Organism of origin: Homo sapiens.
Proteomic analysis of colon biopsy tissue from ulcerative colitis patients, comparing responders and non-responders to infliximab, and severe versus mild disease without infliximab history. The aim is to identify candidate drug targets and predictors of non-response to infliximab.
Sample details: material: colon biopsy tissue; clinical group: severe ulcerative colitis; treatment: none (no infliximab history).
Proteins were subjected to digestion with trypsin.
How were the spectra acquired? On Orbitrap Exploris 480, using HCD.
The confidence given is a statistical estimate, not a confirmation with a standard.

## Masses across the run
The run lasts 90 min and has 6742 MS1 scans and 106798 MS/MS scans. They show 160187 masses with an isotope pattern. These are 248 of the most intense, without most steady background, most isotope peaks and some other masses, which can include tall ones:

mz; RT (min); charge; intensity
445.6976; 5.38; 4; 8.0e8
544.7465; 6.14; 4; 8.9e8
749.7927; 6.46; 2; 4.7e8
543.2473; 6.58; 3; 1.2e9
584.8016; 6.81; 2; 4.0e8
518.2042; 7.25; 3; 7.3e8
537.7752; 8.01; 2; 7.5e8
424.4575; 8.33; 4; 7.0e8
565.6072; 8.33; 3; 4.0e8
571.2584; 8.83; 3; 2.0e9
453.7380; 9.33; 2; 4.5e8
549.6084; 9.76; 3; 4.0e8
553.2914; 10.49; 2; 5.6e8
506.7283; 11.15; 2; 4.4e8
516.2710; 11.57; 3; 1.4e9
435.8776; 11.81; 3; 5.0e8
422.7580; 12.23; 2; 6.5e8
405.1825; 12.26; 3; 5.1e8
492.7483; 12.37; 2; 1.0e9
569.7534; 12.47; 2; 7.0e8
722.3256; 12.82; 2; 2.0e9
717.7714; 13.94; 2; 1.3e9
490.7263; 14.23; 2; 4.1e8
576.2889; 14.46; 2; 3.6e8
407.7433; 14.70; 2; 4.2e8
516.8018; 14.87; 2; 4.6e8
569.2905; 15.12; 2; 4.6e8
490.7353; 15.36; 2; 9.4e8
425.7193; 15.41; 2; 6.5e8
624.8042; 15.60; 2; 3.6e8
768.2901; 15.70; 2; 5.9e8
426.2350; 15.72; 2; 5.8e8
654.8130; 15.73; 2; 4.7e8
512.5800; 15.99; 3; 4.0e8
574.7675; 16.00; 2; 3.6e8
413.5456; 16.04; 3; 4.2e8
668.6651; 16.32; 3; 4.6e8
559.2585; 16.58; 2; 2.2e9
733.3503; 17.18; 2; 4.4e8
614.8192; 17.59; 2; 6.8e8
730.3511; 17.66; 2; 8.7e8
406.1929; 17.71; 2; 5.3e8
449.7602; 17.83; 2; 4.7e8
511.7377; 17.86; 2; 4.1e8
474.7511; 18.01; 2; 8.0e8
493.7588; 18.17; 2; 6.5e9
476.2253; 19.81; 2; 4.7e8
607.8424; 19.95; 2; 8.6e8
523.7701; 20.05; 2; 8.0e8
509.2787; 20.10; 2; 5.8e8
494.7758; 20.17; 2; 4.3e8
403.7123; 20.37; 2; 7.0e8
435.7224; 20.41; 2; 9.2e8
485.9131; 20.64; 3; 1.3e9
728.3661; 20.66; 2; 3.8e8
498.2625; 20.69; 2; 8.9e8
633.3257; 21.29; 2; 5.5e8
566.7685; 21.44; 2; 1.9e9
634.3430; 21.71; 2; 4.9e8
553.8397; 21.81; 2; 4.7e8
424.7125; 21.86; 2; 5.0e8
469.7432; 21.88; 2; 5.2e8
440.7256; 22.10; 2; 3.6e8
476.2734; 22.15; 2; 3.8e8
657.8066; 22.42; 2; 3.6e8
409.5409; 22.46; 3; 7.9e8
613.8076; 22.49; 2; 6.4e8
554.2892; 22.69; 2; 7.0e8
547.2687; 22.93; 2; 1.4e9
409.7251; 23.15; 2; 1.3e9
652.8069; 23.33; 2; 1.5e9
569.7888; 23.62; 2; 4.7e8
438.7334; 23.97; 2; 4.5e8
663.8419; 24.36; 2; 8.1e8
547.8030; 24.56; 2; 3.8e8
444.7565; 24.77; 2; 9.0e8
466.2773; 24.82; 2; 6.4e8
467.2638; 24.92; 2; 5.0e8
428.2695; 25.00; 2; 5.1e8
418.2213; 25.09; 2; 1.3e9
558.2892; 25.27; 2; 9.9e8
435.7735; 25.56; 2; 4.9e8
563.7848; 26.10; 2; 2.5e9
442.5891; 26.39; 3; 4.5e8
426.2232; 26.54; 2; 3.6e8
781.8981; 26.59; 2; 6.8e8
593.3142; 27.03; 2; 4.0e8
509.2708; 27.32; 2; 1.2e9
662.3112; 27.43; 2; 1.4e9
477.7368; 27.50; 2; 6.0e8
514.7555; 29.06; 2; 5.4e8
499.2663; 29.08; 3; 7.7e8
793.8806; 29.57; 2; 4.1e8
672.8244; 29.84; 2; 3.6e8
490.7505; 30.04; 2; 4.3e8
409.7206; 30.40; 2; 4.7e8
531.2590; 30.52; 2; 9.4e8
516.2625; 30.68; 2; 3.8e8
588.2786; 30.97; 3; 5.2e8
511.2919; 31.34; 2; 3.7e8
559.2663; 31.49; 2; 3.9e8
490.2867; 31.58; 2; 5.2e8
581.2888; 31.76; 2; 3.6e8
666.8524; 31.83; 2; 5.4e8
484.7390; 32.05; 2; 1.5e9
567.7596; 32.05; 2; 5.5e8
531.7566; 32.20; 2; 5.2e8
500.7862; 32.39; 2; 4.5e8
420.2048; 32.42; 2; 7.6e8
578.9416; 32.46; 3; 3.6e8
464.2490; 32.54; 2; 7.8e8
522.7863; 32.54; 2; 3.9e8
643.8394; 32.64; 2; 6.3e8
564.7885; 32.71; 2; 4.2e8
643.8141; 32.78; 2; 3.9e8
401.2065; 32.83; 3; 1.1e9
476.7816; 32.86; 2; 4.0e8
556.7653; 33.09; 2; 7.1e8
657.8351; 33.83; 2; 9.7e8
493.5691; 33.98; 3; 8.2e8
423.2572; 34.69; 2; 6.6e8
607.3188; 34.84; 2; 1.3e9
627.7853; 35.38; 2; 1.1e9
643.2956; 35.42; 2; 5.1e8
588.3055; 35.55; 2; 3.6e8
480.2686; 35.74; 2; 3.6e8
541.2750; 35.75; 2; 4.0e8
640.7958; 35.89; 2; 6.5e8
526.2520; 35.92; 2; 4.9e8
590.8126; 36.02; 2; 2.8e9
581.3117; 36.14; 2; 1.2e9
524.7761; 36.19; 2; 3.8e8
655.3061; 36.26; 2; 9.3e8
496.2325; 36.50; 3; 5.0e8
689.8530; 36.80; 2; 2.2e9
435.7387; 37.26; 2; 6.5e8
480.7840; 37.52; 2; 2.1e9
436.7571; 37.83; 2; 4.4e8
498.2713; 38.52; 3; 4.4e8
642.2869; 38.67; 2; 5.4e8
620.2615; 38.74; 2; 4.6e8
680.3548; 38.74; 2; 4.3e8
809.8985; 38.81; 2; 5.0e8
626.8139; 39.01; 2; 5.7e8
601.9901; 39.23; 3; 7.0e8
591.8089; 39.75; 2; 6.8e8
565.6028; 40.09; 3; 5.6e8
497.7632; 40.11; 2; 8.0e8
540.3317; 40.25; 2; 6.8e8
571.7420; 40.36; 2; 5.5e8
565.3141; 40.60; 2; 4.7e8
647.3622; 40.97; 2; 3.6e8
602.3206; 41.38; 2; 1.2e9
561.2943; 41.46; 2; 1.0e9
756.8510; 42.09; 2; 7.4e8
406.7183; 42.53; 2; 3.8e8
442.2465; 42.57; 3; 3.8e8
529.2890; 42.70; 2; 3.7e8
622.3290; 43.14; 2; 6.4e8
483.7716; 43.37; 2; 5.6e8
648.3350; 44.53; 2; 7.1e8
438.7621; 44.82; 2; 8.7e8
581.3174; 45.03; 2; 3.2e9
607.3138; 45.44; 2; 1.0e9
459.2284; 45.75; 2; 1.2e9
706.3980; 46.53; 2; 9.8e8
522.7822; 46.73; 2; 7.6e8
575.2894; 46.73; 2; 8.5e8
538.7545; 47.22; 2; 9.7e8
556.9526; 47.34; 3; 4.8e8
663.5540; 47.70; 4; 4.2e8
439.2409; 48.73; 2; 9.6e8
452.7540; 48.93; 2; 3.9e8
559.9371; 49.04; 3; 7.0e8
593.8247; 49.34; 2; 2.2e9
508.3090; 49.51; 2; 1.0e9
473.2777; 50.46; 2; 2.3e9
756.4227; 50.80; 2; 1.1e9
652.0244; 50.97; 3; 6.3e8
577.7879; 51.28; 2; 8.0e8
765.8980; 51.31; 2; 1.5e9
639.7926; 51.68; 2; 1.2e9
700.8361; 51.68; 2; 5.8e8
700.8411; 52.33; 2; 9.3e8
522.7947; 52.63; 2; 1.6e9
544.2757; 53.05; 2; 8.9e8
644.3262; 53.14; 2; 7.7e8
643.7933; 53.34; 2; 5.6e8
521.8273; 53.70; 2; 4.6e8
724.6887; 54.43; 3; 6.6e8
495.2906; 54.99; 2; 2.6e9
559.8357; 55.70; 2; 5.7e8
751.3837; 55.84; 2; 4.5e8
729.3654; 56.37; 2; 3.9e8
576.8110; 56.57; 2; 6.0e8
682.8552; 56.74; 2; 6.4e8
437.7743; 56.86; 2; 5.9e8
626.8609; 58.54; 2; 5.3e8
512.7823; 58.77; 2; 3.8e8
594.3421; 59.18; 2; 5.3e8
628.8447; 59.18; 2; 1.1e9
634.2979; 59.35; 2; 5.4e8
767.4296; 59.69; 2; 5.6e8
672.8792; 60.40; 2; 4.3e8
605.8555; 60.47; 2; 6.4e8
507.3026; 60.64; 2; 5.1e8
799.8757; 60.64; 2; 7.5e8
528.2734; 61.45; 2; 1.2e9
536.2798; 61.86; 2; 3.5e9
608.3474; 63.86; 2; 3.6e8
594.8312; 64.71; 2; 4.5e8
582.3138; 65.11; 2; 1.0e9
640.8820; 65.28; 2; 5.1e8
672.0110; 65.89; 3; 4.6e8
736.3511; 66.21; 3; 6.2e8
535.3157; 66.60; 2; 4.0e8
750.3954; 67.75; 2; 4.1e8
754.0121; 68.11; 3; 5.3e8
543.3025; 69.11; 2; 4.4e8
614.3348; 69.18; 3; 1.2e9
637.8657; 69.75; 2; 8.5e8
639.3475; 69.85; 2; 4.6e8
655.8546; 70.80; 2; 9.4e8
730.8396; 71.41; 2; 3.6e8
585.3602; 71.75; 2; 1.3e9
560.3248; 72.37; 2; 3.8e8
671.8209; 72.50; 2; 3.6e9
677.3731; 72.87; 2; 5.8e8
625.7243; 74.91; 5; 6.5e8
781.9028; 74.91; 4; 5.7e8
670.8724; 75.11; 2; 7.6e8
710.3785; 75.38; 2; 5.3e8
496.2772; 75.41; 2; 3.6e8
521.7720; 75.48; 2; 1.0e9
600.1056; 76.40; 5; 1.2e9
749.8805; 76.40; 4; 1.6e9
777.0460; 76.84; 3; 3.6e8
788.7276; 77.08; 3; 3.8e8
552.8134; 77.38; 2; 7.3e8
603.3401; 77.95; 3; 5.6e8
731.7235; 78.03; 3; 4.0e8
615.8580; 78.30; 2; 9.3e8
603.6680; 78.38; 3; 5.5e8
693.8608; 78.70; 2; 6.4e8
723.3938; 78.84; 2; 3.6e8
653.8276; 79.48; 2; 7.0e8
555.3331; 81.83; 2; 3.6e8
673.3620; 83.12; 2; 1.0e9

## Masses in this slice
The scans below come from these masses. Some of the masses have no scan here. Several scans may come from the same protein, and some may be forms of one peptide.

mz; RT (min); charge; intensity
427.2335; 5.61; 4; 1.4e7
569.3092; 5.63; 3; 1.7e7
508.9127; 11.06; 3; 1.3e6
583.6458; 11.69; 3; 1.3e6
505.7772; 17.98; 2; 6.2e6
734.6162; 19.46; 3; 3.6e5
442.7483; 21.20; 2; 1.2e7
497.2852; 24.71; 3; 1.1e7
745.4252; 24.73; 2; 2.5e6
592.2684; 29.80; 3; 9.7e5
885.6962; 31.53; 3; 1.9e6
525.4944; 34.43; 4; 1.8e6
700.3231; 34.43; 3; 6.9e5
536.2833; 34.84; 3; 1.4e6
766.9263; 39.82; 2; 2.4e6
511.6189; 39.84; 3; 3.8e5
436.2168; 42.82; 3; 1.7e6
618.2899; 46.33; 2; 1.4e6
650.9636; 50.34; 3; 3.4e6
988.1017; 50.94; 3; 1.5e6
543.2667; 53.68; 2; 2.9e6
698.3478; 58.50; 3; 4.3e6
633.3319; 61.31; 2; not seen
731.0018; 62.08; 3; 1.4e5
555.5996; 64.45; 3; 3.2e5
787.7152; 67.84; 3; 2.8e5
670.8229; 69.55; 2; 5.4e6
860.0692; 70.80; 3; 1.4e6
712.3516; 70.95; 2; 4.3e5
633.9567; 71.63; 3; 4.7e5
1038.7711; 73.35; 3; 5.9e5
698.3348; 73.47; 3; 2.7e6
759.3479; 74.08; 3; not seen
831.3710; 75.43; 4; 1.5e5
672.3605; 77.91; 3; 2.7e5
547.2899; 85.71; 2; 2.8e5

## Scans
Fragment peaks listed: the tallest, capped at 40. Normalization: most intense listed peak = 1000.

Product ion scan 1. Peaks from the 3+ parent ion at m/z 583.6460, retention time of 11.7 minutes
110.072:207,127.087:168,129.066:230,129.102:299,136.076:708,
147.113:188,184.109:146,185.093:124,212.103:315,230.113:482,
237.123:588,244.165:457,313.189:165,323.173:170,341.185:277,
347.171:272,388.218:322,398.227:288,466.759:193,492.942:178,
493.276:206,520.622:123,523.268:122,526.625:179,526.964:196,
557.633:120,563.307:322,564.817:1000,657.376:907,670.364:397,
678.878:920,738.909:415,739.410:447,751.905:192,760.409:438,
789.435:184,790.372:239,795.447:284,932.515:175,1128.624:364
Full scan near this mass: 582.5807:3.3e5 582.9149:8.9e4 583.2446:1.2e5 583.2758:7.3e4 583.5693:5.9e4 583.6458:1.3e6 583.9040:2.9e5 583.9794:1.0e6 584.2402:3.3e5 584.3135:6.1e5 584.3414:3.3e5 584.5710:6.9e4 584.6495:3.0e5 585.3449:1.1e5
Best candidate: GATYGK[Carbamyl]PVHHGVNQLK (0.40) or none of these (0.60)
Protein: Large ribosomal subunit protein eL15 (RPL15, P61313), if the peptide is right
Fragment assignments: y1 147.11, y7 795.45, y7++ 398.23, y8 932.52, y8++ 466.76, y10 1128.62, y10++ 564.82, y12++ 678.88, y13++ 760.41, b2 129.07, b3 230.11, y1-H2O 129.10, y12-NH3++ 670.36, b3-H2O 212.10, imm(H) 110.07, imm(Y) 136.08

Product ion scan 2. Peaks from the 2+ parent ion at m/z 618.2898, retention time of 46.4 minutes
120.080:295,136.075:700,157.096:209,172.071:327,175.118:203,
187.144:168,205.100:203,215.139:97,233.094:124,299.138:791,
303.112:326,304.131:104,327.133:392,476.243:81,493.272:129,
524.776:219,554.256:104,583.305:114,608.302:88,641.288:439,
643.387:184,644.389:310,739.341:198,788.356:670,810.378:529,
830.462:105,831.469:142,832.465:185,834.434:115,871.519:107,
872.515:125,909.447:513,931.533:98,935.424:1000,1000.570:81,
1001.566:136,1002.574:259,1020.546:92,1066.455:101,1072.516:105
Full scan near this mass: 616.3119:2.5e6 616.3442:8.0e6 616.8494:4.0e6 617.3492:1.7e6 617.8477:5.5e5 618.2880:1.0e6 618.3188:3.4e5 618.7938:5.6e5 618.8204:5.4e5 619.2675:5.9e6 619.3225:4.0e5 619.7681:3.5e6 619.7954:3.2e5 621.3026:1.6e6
Best candidate: YYVAMDFQAK (0.99)
Protein: Endoplasmic reticulum aminopeptidase 2 (ERAP2, Q6P179)
Fragment assignments: y4 493.27, y5 608.30, y6 739.34, y7 810.38, y8 909.45, y9 1072.52, b2 327.13, y4-NH3 476.24, a2 299.14, imm(F) 120.08, imm(Y) 136.08

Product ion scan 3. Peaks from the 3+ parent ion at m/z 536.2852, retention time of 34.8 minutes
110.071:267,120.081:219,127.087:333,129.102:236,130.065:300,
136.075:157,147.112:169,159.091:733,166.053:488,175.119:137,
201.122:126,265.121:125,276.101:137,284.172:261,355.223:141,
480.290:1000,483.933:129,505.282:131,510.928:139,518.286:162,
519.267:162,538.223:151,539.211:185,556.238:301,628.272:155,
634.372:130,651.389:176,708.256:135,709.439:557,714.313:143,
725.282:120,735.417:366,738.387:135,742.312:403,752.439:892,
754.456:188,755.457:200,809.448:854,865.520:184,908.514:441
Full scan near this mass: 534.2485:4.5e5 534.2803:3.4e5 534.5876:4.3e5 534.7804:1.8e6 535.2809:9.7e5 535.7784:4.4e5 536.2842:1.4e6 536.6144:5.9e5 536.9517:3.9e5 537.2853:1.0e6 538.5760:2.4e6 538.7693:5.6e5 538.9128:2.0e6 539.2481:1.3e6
Best candidate: NPDTQWITK[Carbamyl]PVHK (0.90)
Protein: Large ribosomal subunit protein eL15 (RPL15, P61313)
Fragment assignments: y1 147.11, y2 284.17, y4 480.29, y5 651.39, y6 752.44, y7 865.52, b5 556.24, b6 742.31, y1-H2O 129.10, y5-NH3 634.37, y6-NH3 735.42, y12-NH3++ 738.39, b5-H2O 538.22, b5-NH3 539.21, b6-NH3 725.28, a6 714.31, int. PDTQW 628.27, imm(H) 110.07, imm(W) 159.09

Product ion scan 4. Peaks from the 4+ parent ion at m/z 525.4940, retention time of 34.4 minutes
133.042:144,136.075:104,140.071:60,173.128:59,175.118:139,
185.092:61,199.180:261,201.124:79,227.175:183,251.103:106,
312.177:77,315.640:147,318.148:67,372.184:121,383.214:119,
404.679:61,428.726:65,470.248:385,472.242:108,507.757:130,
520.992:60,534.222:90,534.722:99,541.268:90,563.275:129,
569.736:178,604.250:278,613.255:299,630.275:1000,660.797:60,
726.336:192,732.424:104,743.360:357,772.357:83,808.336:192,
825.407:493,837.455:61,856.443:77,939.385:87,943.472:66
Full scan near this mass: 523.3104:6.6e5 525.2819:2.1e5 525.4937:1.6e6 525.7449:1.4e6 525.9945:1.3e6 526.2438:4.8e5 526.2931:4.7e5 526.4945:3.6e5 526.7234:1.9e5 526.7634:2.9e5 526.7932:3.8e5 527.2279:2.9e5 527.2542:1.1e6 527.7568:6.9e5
Best candidate: QTAC[Carbamidomethyl]HLNMEASLIC[Carbamidomethyl]SAHR (0.99)
Protein: Scavenger receptor cysteine-rich type 1 protein M160 (CD163L1, Q9NR16)
Fragment assignments: y1 175.12, y2 312.18, y3 383.21, y4 470.25, y5 630.28, y5++ 315.64, y6 743.36, y6++ 372.18, y7 856.44, y7++ 428.73, y8 943.47, y8++ 472.24, y9++ 507.76, y5-NH3 613.26, y6-NH3 726.34, y10-H2O++ 563.28, b7-NH3 808.34, b8-NH3 939.39, b9-H2O++ 534.22, b10-H2O++ 569.74, precursor-H2O++++ 520.99, int. SL-CO 173.13, int. LI-CO 199.18, int. SL 201.12, int. LI 227.18, imm(C(cam)) 133.04, b9-H2O++ iso1 534.72

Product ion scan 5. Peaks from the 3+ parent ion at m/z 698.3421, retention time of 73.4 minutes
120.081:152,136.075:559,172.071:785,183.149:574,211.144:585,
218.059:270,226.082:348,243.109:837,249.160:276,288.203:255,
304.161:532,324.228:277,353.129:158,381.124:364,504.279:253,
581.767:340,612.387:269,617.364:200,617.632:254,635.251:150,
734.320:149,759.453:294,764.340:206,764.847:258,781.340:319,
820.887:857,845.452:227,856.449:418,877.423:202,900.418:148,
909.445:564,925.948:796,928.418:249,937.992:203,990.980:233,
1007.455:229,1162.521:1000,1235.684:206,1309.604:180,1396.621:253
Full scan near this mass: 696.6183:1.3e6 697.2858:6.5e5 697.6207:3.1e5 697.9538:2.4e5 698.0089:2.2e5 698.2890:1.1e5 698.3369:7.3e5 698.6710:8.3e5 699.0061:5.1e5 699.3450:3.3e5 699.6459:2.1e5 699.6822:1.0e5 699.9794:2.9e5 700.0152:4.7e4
Best candidate: NGAPIIMSFPHFYQADER (0.90)
Protein: Lysosome membrane protein 2 (SCARB2, Q14108)
Fragment assignments: y2 304.16, y6 781.34, y7 928.42, y9 1162.52, y9++ 581.77, y10 1309.60, y11 1396.62, y12++ 764.34, y13++ 820.89, y14++ 877.42, y15++ 925.95, y15+++ 617.63, b2 172.07, b3 243.11, b3-NH3 226.08, int. PI-CO 183.15, int. PI 211.14, int. PII 324.23, imm(F) 120.08, imm(Y) 136.08, y12++ iso1 764.85

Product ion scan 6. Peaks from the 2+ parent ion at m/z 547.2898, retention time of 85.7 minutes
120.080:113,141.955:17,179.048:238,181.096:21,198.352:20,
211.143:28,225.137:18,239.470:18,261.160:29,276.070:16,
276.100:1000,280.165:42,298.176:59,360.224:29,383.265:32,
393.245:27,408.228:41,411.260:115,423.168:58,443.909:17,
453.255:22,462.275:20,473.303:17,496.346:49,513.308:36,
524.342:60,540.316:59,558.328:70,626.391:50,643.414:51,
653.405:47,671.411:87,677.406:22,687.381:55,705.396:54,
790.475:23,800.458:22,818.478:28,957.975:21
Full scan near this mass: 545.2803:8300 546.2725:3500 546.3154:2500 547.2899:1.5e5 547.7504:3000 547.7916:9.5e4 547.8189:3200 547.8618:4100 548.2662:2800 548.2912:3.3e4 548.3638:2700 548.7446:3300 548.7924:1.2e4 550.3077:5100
Best candidate: LPTVLFFPC[Carbamidomethyl] (0.99)
Protein: Thioredoxin domain-containing protein 11 (TXNDC11, Q6PKC3)
Fragment assignments: y1 179.05, y2 276.10, y3 423.17, b2 211.14, b4 411.26, b5 524.34, b6 671.41, b7 818.48, b4-H2O 393.25, b6-H2O 653.41, a4 383.27, a5 496.35, a6 643.41, int. LF 261.16, int. PTV-H2O 280.17, int. PTV 298.18, int. VLF 360.22, int. LFF 408.23, int. PTVLF 558.33, int. PTVLFF 705.40, imm(F) 120.08

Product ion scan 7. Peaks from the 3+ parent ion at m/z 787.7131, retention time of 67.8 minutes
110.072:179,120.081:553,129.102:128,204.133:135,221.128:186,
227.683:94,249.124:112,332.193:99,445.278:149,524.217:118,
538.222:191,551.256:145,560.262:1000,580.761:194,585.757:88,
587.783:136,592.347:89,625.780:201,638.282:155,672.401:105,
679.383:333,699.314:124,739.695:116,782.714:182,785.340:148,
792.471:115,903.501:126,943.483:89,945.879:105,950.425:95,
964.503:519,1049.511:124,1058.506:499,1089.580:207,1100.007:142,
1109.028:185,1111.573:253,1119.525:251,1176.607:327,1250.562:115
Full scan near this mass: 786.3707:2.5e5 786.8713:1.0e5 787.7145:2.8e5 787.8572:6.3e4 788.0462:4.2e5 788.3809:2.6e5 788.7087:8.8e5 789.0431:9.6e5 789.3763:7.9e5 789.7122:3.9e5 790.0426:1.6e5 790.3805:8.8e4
Best candidate: HTIHIGSGGGSDMFGDISFLQGK (0.90)
Protein: Cdc42 effector protein 2 (CDC42EP2, O14613)
Fragment assignments: y2 204.13, y3 332.19, y4 445.28, y5 592.35, y6 679.38, y7 792.47, y9 964.50, y10 1111.57, b12 1119.53, b12++ 560.26, b13 1250.56, b13++ 625.78, b14++ 699.31, b16++ 785.34, y1-H2O 129.10, b12-H2O++ 551.26, imm(H) 110.07, imm(F) 120.08

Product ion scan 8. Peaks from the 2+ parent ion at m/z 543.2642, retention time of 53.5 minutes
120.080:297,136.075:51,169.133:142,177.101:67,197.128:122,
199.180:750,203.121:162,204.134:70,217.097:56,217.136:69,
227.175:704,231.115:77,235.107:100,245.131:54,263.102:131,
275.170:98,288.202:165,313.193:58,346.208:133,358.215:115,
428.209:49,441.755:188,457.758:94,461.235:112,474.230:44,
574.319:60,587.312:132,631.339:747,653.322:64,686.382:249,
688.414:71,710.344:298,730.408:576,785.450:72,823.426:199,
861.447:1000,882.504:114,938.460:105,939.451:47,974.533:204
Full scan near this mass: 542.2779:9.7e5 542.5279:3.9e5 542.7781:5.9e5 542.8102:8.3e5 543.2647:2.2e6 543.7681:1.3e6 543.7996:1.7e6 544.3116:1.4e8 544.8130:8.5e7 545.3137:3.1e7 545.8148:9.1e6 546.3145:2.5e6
Best candidate: FDLGSYDIR (0.99)
Protein: Endoplasmic reticulum aminopeptidase 2 (ERAP2, Q6P179)
Fragment assignments: y2 288.20, y5 653.32, y6 710.34, y7 823.43, y8 938.46, b2 263.10, a2 235.11, imm(F) 120.08, imm(Y) 136.08

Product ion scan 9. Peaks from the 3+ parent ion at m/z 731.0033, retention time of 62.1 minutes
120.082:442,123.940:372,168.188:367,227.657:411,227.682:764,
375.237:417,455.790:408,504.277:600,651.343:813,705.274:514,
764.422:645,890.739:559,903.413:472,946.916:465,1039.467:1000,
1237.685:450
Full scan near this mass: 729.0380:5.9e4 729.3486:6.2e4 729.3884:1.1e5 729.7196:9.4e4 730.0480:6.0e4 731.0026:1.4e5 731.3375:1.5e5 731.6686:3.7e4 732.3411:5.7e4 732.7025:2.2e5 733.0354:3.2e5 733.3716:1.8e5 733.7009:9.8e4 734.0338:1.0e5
Best candidate: IGQSPFHGDDEDELFESIR (0.90)
Protein: Protein kinase C delta type (PRKCD, Q05655)
Fragment assignments: y3 375.24, y4 504.28, y5 651.34, y6 764.42, y15++ 903.41, y16++ 946.92, y18++ 1039.47, b13-H2O++ 705.27, imm(F) 120.08

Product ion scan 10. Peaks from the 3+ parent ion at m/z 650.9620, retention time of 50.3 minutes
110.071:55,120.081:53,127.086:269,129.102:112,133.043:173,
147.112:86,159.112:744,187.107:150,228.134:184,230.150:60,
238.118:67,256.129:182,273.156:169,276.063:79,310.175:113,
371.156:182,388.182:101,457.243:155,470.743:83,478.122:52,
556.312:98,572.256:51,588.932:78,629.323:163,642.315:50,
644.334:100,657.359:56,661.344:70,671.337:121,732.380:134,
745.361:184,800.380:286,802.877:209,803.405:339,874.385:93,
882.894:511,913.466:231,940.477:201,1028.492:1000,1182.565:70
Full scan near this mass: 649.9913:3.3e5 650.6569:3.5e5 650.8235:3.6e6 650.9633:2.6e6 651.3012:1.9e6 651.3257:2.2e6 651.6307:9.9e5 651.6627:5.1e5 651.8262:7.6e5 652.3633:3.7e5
Best candidate: SVC[Carbamidomethyl]DSDFSLHAANVLC[Carbamidomethyl]R (0.99)
Protein: Scavenger receptor cysteine-rich type 1 protein M160 (CD163L1, Q9NR16)
Fragment assignments: y5 661.34, y6 732.38, y8 940.48, y8++ 470.74, y11++ 644.33, y13++ 745.36, y14++ 802.88, y15++ 882.89, y15+++ 588.93, b2 187.11, y15-NH3++ 874.39, a2 159.11, int. C[Carbamidomethyl]D 276.06, int. C[Carbamidomethyl]DSD 478.12, imm(H) 110.07, imm(F) 120.08, imm(C(cam)) 133.04

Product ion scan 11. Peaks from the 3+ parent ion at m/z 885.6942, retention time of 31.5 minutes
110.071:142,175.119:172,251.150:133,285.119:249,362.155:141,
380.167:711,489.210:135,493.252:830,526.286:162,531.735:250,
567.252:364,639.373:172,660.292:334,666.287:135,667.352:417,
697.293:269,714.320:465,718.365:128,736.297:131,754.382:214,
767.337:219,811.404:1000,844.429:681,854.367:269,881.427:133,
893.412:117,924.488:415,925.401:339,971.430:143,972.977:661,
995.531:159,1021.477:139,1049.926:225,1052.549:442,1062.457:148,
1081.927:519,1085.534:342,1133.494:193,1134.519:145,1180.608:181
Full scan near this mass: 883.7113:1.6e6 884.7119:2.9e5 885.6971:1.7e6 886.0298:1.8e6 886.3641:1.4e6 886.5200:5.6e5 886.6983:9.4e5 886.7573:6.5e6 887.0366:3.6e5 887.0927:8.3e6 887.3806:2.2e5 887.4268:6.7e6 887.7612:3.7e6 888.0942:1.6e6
Best candidate: NQHIPQYC[Carbamidomethyl]GSC[Trioxidation]WAHASTSAM[Oxidation]ADR (0.85) or none of these (0.15)
Protein: Cathepsin Z (CTSZ, Q9UBR2)
Fragment assignments: y1 175.12, y6 666.29, y7 767.34, y8 854.37, y9 925.40, y10 1062.46, y10++ 531.74, y11 1133.49, y11++ 567.25, y12++ 660.29, y19++ 1081.93, b3 380.17, b4 493.25, b6 718.37, b7 881.43, y19-CH4SO++ 1049.93, b3-H2O 362.16, int. HI 251.15, imm(H) 110.07

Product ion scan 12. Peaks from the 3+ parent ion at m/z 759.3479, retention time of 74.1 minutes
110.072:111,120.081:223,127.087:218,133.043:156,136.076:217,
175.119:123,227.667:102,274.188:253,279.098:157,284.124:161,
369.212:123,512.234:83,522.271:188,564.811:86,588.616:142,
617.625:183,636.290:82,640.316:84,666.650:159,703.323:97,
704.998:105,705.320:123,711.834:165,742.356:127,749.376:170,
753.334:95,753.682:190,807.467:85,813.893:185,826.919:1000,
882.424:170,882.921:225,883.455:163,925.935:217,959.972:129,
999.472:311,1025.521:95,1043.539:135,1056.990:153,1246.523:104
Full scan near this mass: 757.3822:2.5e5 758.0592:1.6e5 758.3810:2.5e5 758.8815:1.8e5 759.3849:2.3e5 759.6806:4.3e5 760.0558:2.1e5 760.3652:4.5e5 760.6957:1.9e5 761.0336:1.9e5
Best candidate: YDFSHEILRDEESFFGER (0.99)
Protein: Alpha-ketoglutarate-dependent dioxygenase alkB homolog 7, mitochondrial (ALKBH7, Q9BT30)
Fragment assignments: y1 175.12, y6 742.36, y10++ 636.29, y12++ 749.38, y13++ 813.89, y14++ 882.42, y15++ 925.94, y15+++ 617.63, y16++ 999.47, y16+++ 666.65, y17++ 1056.99, y17+++ 705.00, b2 279.10, b11++ 703.32, precursor-H2O+++ 753.33, precursor-NH3+++ 753.68, imm(H) 110.07, imm(F) 120.08, imm(Y) 136.08, y14++ iso1 882.92

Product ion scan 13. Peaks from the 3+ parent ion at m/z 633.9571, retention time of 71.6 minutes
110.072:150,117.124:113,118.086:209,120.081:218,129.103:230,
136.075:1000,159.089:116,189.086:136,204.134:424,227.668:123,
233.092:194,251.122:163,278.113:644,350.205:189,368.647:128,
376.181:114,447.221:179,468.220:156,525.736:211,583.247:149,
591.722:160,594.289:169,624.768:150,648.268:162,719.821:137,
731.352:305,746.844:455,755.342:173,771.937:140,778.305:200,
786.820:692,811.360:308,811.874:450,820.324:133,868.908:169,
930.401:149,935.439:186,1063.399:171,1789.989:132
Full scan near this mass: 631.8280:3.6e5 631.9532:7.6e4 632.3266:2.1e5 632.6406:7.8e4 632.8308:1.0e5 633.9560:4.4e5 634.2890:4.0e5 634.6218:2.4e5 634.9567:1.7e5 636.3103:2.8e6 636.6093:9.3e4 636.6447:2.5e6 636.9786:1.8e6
Best candidate: YNLAIEEHC[Carbamidomethyl]TFGDPIV, carrying a sodium ion in place of a proton (+21.982 Da) at an undetermined site (0.40) or none of these (0.60)
Protein: Cathepsin Z (CTSZ, Q9UBR2), if the peptide is right
Fragment assignments: y1 118.09, y8 930.40, y12++ 719.82, y13++ 755.34, y14++ 811.87, y15++ 868.91, b2 278.11, b13++ 786.82, y4-H2O 447.22, b13-NH3++ 778.31, imm(H) 110.07, imm(F) 120.08, imm(Y) 136.08

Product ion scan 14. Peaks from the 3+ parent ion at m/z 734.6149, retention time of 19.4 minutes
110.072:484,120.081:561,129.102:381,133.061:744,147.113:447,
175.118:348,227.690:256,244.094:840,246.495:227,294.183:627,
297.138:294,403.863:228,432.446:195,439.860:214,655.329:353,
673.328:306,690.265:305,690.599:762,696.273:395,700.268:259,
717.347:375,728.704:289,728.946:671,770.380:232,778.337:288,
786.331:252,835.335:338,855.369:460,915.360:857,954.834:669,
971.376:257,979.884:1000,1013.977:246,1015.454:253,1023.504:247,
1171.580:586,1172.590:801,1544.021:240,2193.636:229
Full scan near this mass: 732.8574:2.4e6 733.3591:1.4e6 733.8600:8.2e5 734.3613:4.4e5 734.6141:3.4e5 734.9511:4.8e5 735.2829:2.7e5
Best candidate: DQEC[Carbamidomethyl]DKFNQC[Carbamidomethyl]GTC[Carbamidomethyl]NEFK with a sodium ion in place of a proton (+21.982 Da) (unlocalised) (0.40) or none of these (0.60)
Protein: Cathepsin Z (CTSZ, Q9UBR2), if the peptide is right
Fragment assignments: y1 147.11, y2 294.18, y7 855.37, y13++ 835.34, y14++ 915.36, y15++ 979.88, y16+++ 696.27, b2 244.09, b15++ 954.83, y1-H2O 129.10, y15-NH3++ 971.38, precursor-NH3+++ 728.95, imm(F) 120.08

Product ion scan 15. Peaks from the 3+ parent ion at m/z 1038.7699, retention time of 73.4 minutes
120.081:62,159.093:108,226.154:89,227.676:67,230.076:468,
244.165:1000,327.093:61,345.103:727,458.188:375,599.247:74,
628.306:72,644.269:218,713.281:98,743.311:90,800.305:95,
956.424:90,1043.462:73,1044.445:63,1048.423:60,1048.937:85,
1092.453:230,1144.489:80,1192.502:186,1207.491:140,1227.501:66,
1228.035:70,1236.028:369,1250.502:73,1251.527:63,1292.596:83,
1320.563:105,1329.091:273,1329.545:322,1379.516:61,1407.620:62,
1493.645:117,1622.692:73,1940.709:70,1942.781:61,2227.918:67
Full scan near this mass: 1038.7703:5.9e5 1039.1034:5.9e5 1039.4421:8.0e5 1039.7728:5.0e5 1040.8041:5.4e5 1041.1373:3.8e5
Best candidate: NDDLWSSLSNSC[Carbamidomethyl]LESDFTSGGVC[Carbamidomethyl]HSDPK (0.99)
Protein: Endoplasmic reticulum aminopeptidase 2 (ERAP2, Q6P179)
Fragment assignments: y2 244.17, y6 743.31, y9 956.42, y10 1043.46, y11 1144.49, y14 1493.65, y15 1622.69, y19++ 1048.94, y20++ 1092.45, y22++ 1192.50, y23++ 1236.03, y24++ 1329.09, b2 230.08, b3 345.10, b4 458.19, b5 644.27, y2-H2O 226.15, y23-NH3++ 1227.50, y24-NH3++ 1320.56, b3-H2O 327.09, b6-H2O 713.28, b7-H2O 800.31, imm(F) 120.08, imm(W) 159.09

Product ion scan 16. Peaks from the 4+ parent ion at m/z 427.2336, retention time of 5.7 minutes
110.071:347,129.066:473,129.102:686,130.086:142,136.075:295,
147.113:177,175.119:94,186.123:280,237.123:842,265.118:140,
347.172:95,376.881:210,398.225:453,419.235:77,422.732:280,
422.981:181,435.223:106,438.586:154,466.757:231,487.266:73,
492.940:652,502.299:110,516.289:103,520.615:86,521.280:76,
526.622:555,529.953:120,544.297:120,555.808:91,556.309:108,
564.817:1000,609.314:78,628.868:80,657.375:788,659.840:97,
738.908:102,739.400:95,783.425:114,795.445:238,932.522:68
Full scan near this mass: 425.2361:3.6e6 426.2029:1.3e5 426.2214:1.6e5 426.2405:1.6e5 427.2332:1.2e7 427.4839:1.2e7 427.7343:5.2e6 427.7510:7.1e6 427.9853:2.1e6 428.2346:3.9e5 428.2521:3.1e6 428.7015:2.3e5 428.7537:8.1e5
Best candidate: GATYGKPVHHGVNQLK (0.99)
Protein: Large ribosomal subunit protein eL15 (RPL15, P61313)
Fragment assignments: y1 147.11, y4 502.30, y7 795.45, y7++ 398.23, y8++ 466.76, y9++ 516.29, y10++ 564.82, y10+++ 376.88, y11++ 628.87, y12++ 657.38, y12+++ 438.59, y13++ 738.91, y13+++ 492.94, y14+++ 526.62, b2 129.07, b13++ 659.84, y1-H2O 129.10, y1-NH3 130.09, y10-NH3++ 556.31, precursor-H2O++++ 422.73, precursor-NH3++++ 422.98, int. GK 186.12, int. TY-CO 237.12, int. TY 265.12, imm(H) 110.07, imm(Y) 136.08

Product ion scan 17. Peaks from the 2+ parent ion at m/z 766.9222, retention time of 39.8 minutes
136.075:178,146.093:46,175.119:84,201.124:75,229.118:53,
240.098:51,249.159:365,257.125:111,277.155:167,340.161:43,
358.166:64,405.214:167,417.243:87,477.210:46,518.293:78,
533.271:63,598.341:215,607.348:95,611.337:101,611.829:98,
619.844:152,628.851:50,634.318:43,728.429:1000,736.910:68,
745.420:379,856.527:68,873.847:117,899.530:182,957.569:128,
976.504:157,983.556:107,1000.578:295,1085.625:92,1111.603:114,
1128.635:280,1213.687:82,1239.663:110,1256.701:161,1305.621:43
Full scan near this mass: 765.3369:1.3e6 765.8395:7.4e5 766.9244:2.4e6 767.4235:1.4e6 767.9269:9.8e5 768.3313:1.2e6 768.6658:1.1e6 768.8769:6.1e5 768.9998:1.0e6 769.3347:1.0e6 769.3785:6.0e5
Best candidate: YIQQTK[Carbamyl]PLTLER (0.90)
Protein: Cleavage and polyadenylation specificity factor subunit 5 (NUDT21, O43809)
Fragment assignments: y1 175.12, y3 417.24, y4 518.29, y6 728.43, y7 899.53, y8 1000.58, y9 1128.64, y10 1256.70, y10++ 628.85, b2 277.16, b3 405.21, b4 533.27, b5 634.32, y8-NH3 983.56, y9-NH3 1111.60, y10-NH3 1239.66, y10-H2O++ 619.84, a2 249.16, int. QQ 257.13, imm(Y) 136.08

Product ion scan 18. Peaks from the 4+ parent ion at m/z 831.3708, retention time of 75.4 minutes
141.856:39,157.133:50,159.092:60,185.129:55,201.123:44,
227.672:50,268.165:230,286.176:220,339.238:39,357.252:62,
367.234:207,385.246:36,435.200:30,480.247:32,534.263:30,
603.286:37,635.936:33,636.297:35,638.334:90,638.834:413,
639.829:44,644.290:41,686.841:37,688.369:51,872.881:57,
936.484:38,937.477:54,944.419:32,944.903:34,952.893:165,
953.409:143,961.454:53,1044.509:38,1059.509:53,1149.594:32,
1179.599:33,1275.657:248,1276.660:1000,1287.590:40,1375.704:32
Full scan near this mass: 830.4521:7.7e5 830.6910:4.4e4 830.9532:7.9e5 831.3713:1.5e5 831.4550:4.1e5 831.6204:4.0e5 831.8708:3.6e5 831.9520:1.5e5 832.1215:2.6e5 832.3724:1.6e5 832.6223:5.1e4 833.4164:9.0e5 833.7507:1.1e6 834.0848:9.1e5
Best candidate: VEIYHDGFWGTIC[Carbamidomethyl]DDGWDLSDAHVVC[Carbamidomethyl]QK (0.60) or none of these (0.40)
Protein: Scavenger receptor cysteine-rich type 1 protein M160 (CD163L1, Q9NR16), if the peptide is right
Fragment assignments: y3 435.20, y4 534.26, y11++ 636.30, y15++ 872.88, y16++ 952.89, b8 961.45, b11-H2O 1287.59, b11-H2O++ 644.29, a2 201.12, imm(W) 159.09

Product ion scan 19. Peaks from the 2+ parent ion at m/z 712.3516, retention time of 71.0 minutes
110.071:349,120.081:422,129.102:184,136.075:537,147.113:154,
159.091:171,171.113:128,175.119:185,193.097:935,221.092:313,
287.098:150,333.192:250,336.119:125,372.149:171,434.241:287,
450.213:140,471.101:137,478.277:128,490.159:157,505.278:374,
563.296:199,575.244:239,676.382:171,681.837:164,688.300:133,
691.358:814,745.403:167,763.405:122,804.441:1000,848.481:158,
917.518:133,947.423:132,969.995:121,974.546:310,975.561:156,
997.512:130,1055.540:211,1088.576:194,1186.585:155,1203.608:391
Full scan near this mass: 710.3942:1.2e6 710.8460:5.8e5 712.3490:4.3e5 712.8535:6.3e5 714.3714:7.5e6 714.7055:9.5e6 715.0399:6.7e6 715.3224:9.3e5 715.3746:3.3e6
Best candidate: unidentified

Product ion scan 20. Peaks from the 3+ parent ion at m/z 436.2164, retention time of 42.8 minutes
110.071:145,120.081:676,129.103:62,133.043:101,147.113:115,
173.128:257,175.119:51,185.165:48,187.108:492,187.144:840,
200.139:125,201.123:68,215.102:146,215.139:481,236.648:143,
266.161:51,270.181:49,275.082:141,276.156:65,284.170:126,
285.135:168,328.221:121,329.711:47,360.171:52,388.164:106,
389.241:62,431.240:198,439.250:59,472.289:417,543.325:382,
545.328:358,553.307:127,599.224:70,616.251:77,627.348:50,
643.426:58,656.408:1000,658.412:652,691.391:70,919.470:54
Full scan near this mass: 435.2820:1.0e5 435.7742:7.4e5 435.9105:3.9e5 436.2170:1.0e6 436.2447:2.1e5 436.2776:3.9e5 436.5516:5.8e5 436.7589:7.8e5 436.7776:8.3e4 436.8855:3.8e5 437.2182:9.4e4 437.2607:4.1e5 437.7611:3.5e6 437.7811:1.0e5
Best candidate: C[Carbamidomethyl]NINNFIFHK (0.99)
Protein: Protein kinase C delta type (PRKCD, Q05655)
Fragment assignments: y1 147.11, y2 284.17, y3 431.24, y5 691.39, y7 919.47, b2 275.08, b3 388.16, b5 616.25, y1-H2O 129.10, y2-H2O 266.16, b5-NH3 599.22, a1 133.04, a3 360.17, imm(H) 110.07, imm(F) 120.08

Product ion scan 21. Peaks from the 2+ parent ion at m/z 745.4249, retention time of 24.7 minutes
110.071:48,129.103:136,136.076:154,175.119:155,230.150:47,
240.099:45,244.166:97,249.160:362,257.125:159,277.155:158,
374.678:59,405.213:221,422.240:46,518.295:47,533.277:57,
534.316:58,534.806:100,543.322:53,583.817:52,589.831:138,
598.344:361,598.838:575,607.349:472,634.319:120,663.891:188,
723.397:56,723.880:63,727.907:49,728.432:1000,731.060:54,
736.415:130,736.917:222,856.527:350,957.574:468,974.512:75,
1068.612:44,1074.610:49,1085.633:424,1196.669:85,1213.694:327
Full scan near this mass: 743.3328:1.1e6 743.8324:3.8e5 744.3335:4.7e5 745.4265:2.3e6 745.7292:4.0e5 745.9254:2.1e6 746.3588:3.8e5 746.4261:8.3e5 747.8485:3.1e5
Against scan 17, this peptide measures about 42.99 Da lighter. The peaks in common include that scan's b2, b3, b4, b5, y1, y4 and y6. Moved by the same mass, divided by the ion's charge: that scan's y7 to 856.53, y8 to 957.57, y9 to 1085.63, y10 to 1213.69, y10++ to 607.35.
Best candidate: YIQQTKPLTLER (0.99)
Protein: Cleavage and polyadenylation specificity factor subunit 5 (NUDT21, O43809)
Fragment assignments: y1 175.12, y4 518.30, y6 728.43, y7 856.53, y8 957.57, y9 1085.63, y9++ 543.32, y10 1213.69, y10++ 607.35, y11++ 663.89, b2 277.16, b3 405.21, b4 533.28, b5 634.32, y9-NH3 1068.61, y9-H2O++ 534.32, y9-NH3++ 534.81, y10-NH3 1196.67, y10-H2O++ 598.34, y10-NH3++ 598.84, a2 249.16, precursor-H2O++ 736.42, precursor-NH3++ 736.92, int. TK 230.15, int. QQ 257.13, imm(Y) 136.08

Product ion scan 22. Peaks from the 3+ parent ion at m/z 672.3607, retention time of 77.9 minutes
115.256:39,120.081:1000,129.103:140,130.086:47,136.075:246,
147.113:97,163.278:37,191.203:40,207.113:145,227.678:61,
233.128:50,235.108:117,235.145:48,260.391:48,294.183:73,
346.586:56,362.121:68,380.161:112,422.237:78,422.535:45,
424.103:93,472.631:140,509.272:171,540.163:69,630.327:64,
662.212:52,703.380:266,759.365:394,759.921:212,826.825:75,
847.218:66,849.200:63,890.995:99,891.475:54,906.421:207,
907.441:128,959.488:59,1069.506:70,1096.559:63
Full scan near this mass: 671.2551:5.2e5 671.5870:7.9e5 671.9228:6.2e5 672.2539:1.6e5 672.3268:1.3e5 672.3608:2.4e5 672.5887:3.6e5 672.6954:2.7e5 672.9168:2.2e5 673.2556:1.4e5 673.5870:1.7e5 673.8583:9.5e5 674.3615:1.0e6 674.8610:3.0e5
Best candidate: FSYVLPLVHSLEPTMGPK (0.90)
Protein: Plexin-D1 (PLXND1, Q9Y4D7)
Fragment assignments: y1 147.11, y6 630.33, y7 759.37, y9 959.49, y13++ 703.38, y14++ 759.92, y16++ 891.00, b2 235.11, y1-H2O 129.10, y1-NH3 130.09, b3-H2O 380.16, a2 207.11, imm(F) 120.08, imm(Y) 136.08

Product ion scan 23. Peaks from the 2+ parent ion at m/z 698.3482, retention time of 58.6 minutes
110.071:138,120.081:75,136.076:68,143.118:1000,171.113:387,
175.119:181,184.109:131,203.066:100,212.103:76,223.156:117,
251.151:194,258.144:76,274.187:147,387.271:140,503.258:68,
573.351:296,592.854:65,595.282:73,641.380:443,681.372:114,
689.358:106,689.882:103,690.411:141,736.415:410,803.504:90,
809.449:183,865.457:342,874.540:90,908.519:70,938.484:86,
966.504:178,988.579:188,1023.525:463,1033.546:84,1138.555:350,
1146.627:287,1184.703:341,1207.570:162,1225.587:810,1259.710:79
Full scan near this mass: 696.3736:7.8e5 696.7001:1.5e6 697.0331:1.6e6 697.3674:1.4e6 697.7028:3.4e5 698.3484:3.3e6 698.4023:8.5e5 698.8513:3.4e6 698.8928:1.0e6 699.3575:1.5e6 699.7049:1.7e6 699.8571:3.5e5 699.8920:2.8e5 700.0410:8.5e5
Best candidate: GISDGTEYWIVR (0.99)
Protein: Cathepsin Z (CTSZ, Q9UBR2)
Fragment assignments: y1 175.12, y2 274.19, y3 387.27, y4 573.35, y5 736.42, y6 865.46, y7 966.50, y8 1023.53, y9 1138.56, y10 1225.59, b2 171.11, b3 258.14, y8-H2O++ 503.26, y10-H2O 1207.57, a2 143.12, int. SD 203.07, imm(Y) 136.08

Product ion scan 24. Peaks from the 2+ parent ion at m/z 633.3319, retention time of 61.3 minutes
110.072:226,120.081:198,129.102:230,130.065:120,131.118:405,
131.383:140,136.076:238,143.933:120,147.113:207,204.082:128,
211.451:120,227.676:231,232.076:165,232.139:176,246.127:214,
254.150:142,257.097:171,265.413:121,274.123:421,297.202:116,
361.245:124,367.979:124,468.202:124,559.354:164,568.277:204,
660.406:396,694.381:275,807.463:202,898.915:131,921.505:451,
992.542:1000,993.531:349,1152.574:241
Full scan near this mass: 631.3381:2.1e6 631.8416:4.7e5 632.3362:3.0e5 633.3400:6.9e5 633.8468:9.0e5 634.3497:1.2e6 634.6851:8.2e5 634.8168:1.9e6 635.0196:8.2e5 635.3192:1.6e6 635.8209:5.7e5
Best candidate: LC[Carbamidomethyl]ANLDAFTIK (0.99)
Protein: Interferon-induced helicase C domain-containing protein 1 (IFIH1, Q9BYX4)
Fragment assignments: y1 147.11, y3 361.25, y6 694.38, y7 807.46, y8 921.51, y9 992.54, y10 1152.57, b2 274.12, y1-H2O 129.10, y10-NH3++ 568.28, a2 246.13, int. C[Carbamidomethyl]A-CO 204.08, int. C[Carbamidomethyl]A 232.08, imm(F) 120.08

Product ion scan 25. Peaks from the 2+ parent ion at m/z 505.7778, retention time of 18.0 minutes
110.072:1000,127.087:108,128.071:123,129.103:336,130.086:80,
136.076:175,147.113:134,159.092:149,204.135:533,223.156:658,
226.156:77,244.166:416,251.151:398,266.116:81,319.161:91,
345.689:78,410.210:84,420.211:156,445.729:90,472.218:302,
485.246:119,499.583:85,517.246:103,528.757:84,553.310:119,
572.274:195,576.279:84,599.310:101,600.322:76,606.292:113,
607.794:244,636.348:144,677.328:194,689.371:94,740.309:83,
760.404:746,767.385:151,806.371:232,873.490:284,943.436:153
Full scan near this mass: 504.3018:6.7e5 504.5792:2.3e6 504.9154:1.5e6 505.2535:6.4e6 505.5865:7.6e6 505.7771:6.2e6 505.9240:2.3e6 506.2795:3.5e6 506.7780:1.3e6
Best candidate: HIALSNMPK (0.99)
Protein: Endoplasmic reticulum aminopeptidase 2 (ERAP2, Q6P179)
Fragment assignments: y1 147.11, y2 244.17, y5 576.28, y6 689.37, y7 760.40, y8 873.49, b2 251.15, b6 636.35, b7 767.39, y1-H2O 129.10, y1-NH3 130.09, y2-H2O 226.16, y4-NH3 472.22, a2 223.16, imm(H) 110.07

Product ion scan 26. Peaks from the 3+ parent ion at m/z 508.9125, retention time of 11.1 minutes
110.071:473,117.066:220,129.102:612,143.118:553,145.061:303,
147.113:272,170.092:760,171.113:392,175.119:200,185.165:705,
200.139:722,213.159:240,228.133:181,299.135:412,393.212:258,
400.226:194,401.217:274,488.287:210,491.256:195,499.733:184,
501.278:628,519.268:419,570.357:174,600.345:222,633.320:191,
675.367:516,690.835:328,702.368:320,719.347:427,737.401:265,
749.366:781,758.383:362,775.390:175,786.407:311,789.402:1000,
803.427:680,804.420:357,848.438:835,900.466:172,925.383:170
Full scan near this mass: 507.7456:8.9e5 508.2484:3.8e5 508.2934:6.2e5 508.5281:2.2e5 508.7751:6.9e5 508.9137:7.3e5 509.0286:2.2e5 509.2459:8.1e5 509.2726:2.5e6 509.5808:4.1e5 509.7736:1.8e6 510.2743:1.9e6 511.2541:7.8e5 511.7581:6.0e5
Best candidate: SGDEVHYHVTAGPR (0.99)
Protein: Chondroitin sulfate proteoglycan 4 (CSPG4, Q6UVK1)
Fragment assignments: y1 175.12, y4 400.23, y5 501.28, y6 600.35, y7 737.40, y8 900.47, y9++ 519.27, y11++ 633.32, y12++ 690.84, y13++ 719.35, b2 145.06, b8 925.38, a2 117.07, imm(H) 110.07

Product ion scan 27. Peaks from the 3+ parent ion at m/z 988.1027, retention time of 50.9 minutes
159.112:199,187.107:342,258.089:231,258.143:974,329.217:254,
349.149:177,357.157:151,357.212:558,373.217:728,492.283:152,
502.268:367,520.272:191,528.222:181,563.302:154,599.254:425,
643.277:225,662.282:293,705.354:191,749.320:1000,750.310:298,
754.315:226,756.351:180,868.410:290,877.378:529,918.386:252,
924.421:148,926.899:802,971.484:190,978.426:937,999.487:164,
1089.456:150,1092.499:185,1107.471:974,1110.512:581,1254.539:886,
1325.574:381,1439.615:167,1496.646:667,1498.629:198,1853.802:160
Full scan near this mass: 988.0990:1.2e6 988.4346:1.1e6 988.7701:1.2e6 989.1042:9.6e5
Best candidate: SVAVYGQYGGQPC[Carbamidomethyl]VGNAFETQSC[Carbamidomethyl]EPTR (0.99)
Protein: Complement component C7 (C7, P10643)
Fragment assignments: y3 373.22, y4 502.27, y5 662.28, y6 749.32, y7 877.38, y8 978.43, y9 1107.47, y10 1254.54, y11 1325.57, y12 1439.62, y13 1496.65, y16++ 926.90, b2 187.11, b3 258.14, b4 357.21, b5 520.27, b7 705.35, b8 868.41, b11 1110.51, y9-H2O 1089.46, y16-NH3++ 918.39, b11-H2O 1092.50, a2 159.11, a4 329.22, a5 492.28, int. PC[Carbamidomethyl] 258.09, int. YGQ 349.15, int. PC[Carbamidomethyl]V 357.16, int. PC[Carbamidomethyl]VGN 528.22, int. PC[Carbamidomethyl]VGNA 599.25

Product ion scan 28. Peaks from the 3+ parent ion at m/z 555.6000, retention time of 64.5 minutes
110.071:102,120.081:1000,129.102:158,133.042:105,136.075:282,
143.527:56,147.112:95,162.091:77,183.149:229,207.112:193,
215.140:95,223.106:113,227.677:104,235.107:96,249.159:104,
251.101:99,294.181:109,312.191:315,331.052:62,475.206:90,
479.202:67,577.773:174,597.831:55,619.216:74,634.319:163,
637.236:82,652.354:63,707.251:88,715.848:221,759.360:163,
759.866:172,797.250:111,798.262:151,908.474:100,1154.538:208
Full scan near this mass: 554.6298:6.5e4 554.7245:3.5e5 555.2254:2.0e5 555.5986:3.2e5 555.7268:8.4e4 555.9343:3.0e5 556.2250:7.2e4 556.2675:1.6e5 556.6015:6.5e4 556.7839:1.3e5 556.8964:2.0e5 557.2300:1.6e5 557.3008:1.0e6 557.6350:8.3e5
Best candidate: FSYIDMDKELEFK (0.99)
Protein: Vacuolar protein sorting-associated protein 8 homolog (VPS8, Q8N3P4)
Fragment assignments: y1 147.11, y2 294.18, y7 908.47, y9 1154.54, y9++ 577.77, y10++ 634.32, y11++ 715.85, y12++ 759.36, b2 235.11, y1-H2O 129.10, a2 207.11, int. SY-CO 223.11, int. SY 251.10, imm(F) 120.08, imm(Y) 136.08, y12++ iso1 759.87

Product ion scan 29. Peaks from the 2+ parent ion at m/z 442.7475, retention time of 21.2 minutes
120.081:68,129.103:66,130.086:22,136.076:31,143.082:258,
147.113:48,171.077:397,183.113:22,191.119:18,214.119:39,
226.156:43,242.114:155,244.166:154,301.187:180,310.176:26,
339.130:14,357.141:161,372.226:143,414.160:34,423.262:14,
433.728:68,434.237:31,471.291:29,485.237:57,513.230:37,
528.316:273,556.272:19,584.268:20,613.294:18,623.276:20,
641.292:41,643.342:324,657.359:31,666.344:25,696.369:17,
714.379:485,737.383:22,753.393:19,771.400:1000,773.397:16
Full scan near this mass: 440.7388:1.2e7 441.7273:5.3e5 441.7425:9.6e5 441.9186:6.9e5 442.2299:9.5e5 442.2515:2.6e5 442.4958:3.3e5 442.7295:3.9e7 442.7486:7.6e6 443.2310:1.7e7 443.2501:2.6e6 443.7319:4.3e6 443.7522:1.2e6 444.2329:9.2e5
Best candidate: LGGAYLYK (0.99)
Protein: Integral membrane protein 2B (ITM2B, Q9Y287)
Fragment assignments: y1 147.11, y2 310.18, y3 423.26, y5 657.36, y6 714.38, y7 771.40, y1-H2O 129.10, y1-NH3 130.09, precursor-NH3++ 434.24, imm(Y) 136.08

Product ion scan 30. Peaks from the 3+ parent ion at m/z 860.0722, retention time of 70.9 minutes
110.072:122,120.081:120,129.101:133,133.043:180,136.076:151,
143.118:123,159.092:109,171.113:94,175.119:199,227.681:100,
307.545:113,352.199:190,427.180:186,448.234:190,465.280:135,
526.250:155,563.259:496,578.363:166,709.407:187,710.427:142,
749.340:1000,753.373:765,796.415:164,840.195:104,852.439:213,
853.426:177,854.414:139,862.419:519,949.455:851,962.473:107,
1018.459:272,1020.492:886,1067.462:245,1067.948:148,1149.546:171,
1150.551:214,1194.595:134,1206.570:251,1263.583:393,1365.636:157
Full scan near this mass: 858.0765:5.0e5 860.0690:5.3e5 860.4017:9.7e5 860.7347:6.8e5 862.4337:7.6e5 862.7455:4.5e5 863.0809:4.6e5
Best candidate: TLHILMSNSGC[Carbamidomethyl]TGGEASLWDC[Carbamidomethyl]IR (0.99)
Protein: Scavenger receptor cysteine-rich type 1 protein M160 (CD163L1, Q9NR16)
Fragment assignments: y1 175.12, y3 448.23, y4 563.26, y5 749.34, y6 862.42, y7 949.46, y8 1020.49, y9 1149.55, y10 1206.57, y11 1263.58, b3 352.20, b4 465.28, b5 578.36, b6 709.41, imm(H) 110.07, imm(C(cam)) 133.04, imm(W) 159.09, y9 iso1 1150.55

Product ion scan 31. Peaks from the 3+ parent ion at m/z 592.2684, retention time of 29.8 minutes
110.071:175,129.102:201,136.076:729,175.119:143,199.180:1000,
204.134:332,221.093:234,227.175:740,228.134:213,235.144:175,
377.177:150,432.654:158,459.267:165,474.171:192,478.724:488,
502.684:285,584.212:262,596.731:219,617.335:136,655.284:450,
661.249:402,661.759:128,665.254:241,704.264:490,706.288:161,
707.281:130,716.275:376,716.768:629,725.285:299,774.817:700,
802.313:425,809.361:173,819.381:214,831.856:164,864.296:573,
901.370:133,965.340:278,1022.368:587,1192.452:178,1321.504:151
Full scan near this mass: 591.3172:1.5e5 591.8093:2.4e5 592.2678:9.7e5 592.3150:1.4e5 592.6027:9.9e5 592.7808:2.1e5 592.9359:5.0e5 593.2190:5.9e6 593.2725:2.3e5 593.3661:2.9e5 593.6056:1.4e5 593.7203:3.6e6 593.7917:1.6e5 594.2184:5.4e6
Best candidate: LLVQEC[Carbamidomethyl]MVHDC[Carbamidomethyl]ADGK (0.99)
Protein: Urokinase-type plasminogen activator (PLAU, P00749)
Fragment assignments: y2 204.13, y6 665.25, y7 802.31, y8 901.37, y10 1192.45, y10++ 596.73, y11 1321.50, y11++ 661.25, y12++ 725.29, y13++ 774.82, b2 227.18, y1-H2O 129.10, y12-H2O++ 716.28, y12-NH3++ 716.77, a2 199.18, int. VQ 228.13, imm(H) 110.07

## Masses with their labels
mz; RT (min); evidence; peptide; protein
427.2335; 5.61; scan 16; GATYGKPVHHGVNQLK; RPL15
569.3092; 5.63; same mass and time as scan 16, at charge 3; GATYGKPVHHGVNQLK; RPL15
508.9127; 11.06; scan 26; SGDEVHYHVTAGPR; CSPG4
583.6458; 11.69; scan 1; GATYGK[Carbamyl]PVHHGVNQLK (only a guess); RPL15, if the peptide is right
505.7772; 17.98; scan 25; HIALSNMPK; ERAP2
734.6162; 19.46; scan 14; DQEC[Carbamidomethyl]DKFNQC[Carbamidomethyl]GTC[Carbamidomethyl]NEFK with a sodium ion in place of a proton (+21.982 Da); the site is not settled (only a guess); CTSZ, if the peptide is right
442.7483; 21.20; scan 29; LGGAYLYK; ITM2B
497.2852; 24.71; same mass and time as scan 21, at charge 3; YIQQTKPLTLER; NUDT21
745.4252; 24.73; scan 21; YIQQTKPLTLER; NUDT21
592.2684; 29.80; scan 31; LLVQEC[Carbamidomethyl]MVHDC[Carbamidomethyl]ADGK; PLAU
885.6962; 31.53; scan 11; NQHIPQYC[Carbamidomethyl]GSC[Trioxidation]WAHASTSAM[Oxidation]ADR; CTSZ
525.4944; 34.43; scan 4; QTAC[Carbamidomethyl]HLNMEASLIC[Carbamidomethyl]SAHR; CD163L1
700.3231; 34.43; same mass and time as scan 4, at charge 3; QTAC[Carbamidomethyl]HLNMEASLIC[Carbamidomethyl]SAHR; CD163L1
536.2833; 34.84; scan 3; NPDTQWITK[Carbamyl]PVHK; RPL15
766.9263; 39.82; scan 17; YIQQTK[Carbamyl]PLTLER; NUDT21
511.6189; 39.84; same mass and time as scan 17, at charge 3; YIQQTK[Carbamyl]PLTLER; NUDT21
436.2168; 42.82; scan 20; C[Carbamidomethyl]NINNFIFHK; PRKCD
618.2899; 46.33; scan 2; YYVAMDFQAK; ERAP2
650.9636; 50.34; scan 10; SVC[Carbamidomethyl]DSDFSLHAANVLC[Carbamidomethyl]R; CD163L1
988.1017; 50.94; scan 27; SVAVYGQYGGQPC[Carbamidomethyl]VGNAFETQSC[Carbamidomethyl]EPTR; C7
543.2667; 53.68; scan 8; FDLGSYDIR; ERAP2
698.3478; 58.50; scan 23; GISDGTEYWIVR; CTSZ
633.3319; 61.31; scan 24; LC[Carbamidomethyl]ANLDAFTIK; IFIH1
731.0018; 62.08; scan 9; IGQSPFHGDDEDELFESIR; PRKCD
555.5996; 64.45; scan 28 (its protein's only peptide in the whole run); FSYIDMDKELEFK; VPS8 (rests on one peptide)
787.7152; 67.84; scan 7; HTIHIGSGGGSDMFGDISFLQGK; CDC42EP2
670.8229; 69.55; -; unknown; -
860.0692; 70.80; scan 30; TLHILMSNSGC[Carbamidomethyl]TGGEASLWDC[Carbamidomethyl]IR; CD163L1
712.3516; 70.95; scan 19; unknown; -
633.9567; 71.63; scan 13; YNLAIEEHC[Carbamidomethyl]TFGDPIV plus a sodium ion in place of a proton (+21.982 Da), site not determined (only a guess); CTSZ, if the peptide is right
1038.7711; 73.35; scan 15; NDDLWSSLSNSC[Carbamidomethyl]LESDFTSGGVC[Carbamidomethyl]HSDPK; ERAP2
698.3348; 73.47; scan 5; NGAPIIMSFPHFYQADER; SCARB2
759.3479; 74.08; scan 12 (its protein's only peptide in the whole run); YDFSHEILRDEESFFGER; ALKBH7 (rests on one peptide)
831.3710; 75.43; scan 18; VEIYHDGFWGTIC[Carbamidomethyl]DDGWDLSDAHVVC[Carbamidomethyl]QK (uncertain); CD163L1, if the peptide is right
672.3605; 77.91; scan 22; FSYVLPLVHSLEPTMGPK; PLXND1
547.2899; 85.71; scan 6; LPTVLFFPC[Carbamidomethyl]; TXNDC11

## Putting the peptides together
- Scans 2, 8, 15 and 25: 4 peptides of Endoplasmic reticulum aminopeptidase 2 (ERAP2, Q6P179). These scans cover residues 162-171, 230-238, 492-519 and 887-895 of its 960 residues.
- Scans 3 and 16: 2 peptides of Large ribosomal subunit protein eL15 (RPL15, P61313). These scans cover residues 78-93 and 145-157 of its 204 residues. Scan 1 may belong here too.
- Scans 4, 10 and 30: 3 peptides of Scavenger receptor cysteine-rich type 1 protein M160 (CD163L1, Q9NR16). These scans cover residues 749-771, 776-793 and 818-834 of its 1453 residues. Scan 18 may belong here too.
- Scans 9 and 20: 2 peptides of Protein kinase C delta type (PRKCD, Q05655). These scans cover residues 344-353 and 543-561 of its 676 residues.
- Scans 11 and 23: 2 peptides of Cathepsin Z (CTSZ, Q9UBR2). These scans cover residues 82-104 and 249-260 of its 303 residues. Scans 13 and 14 may belong here too.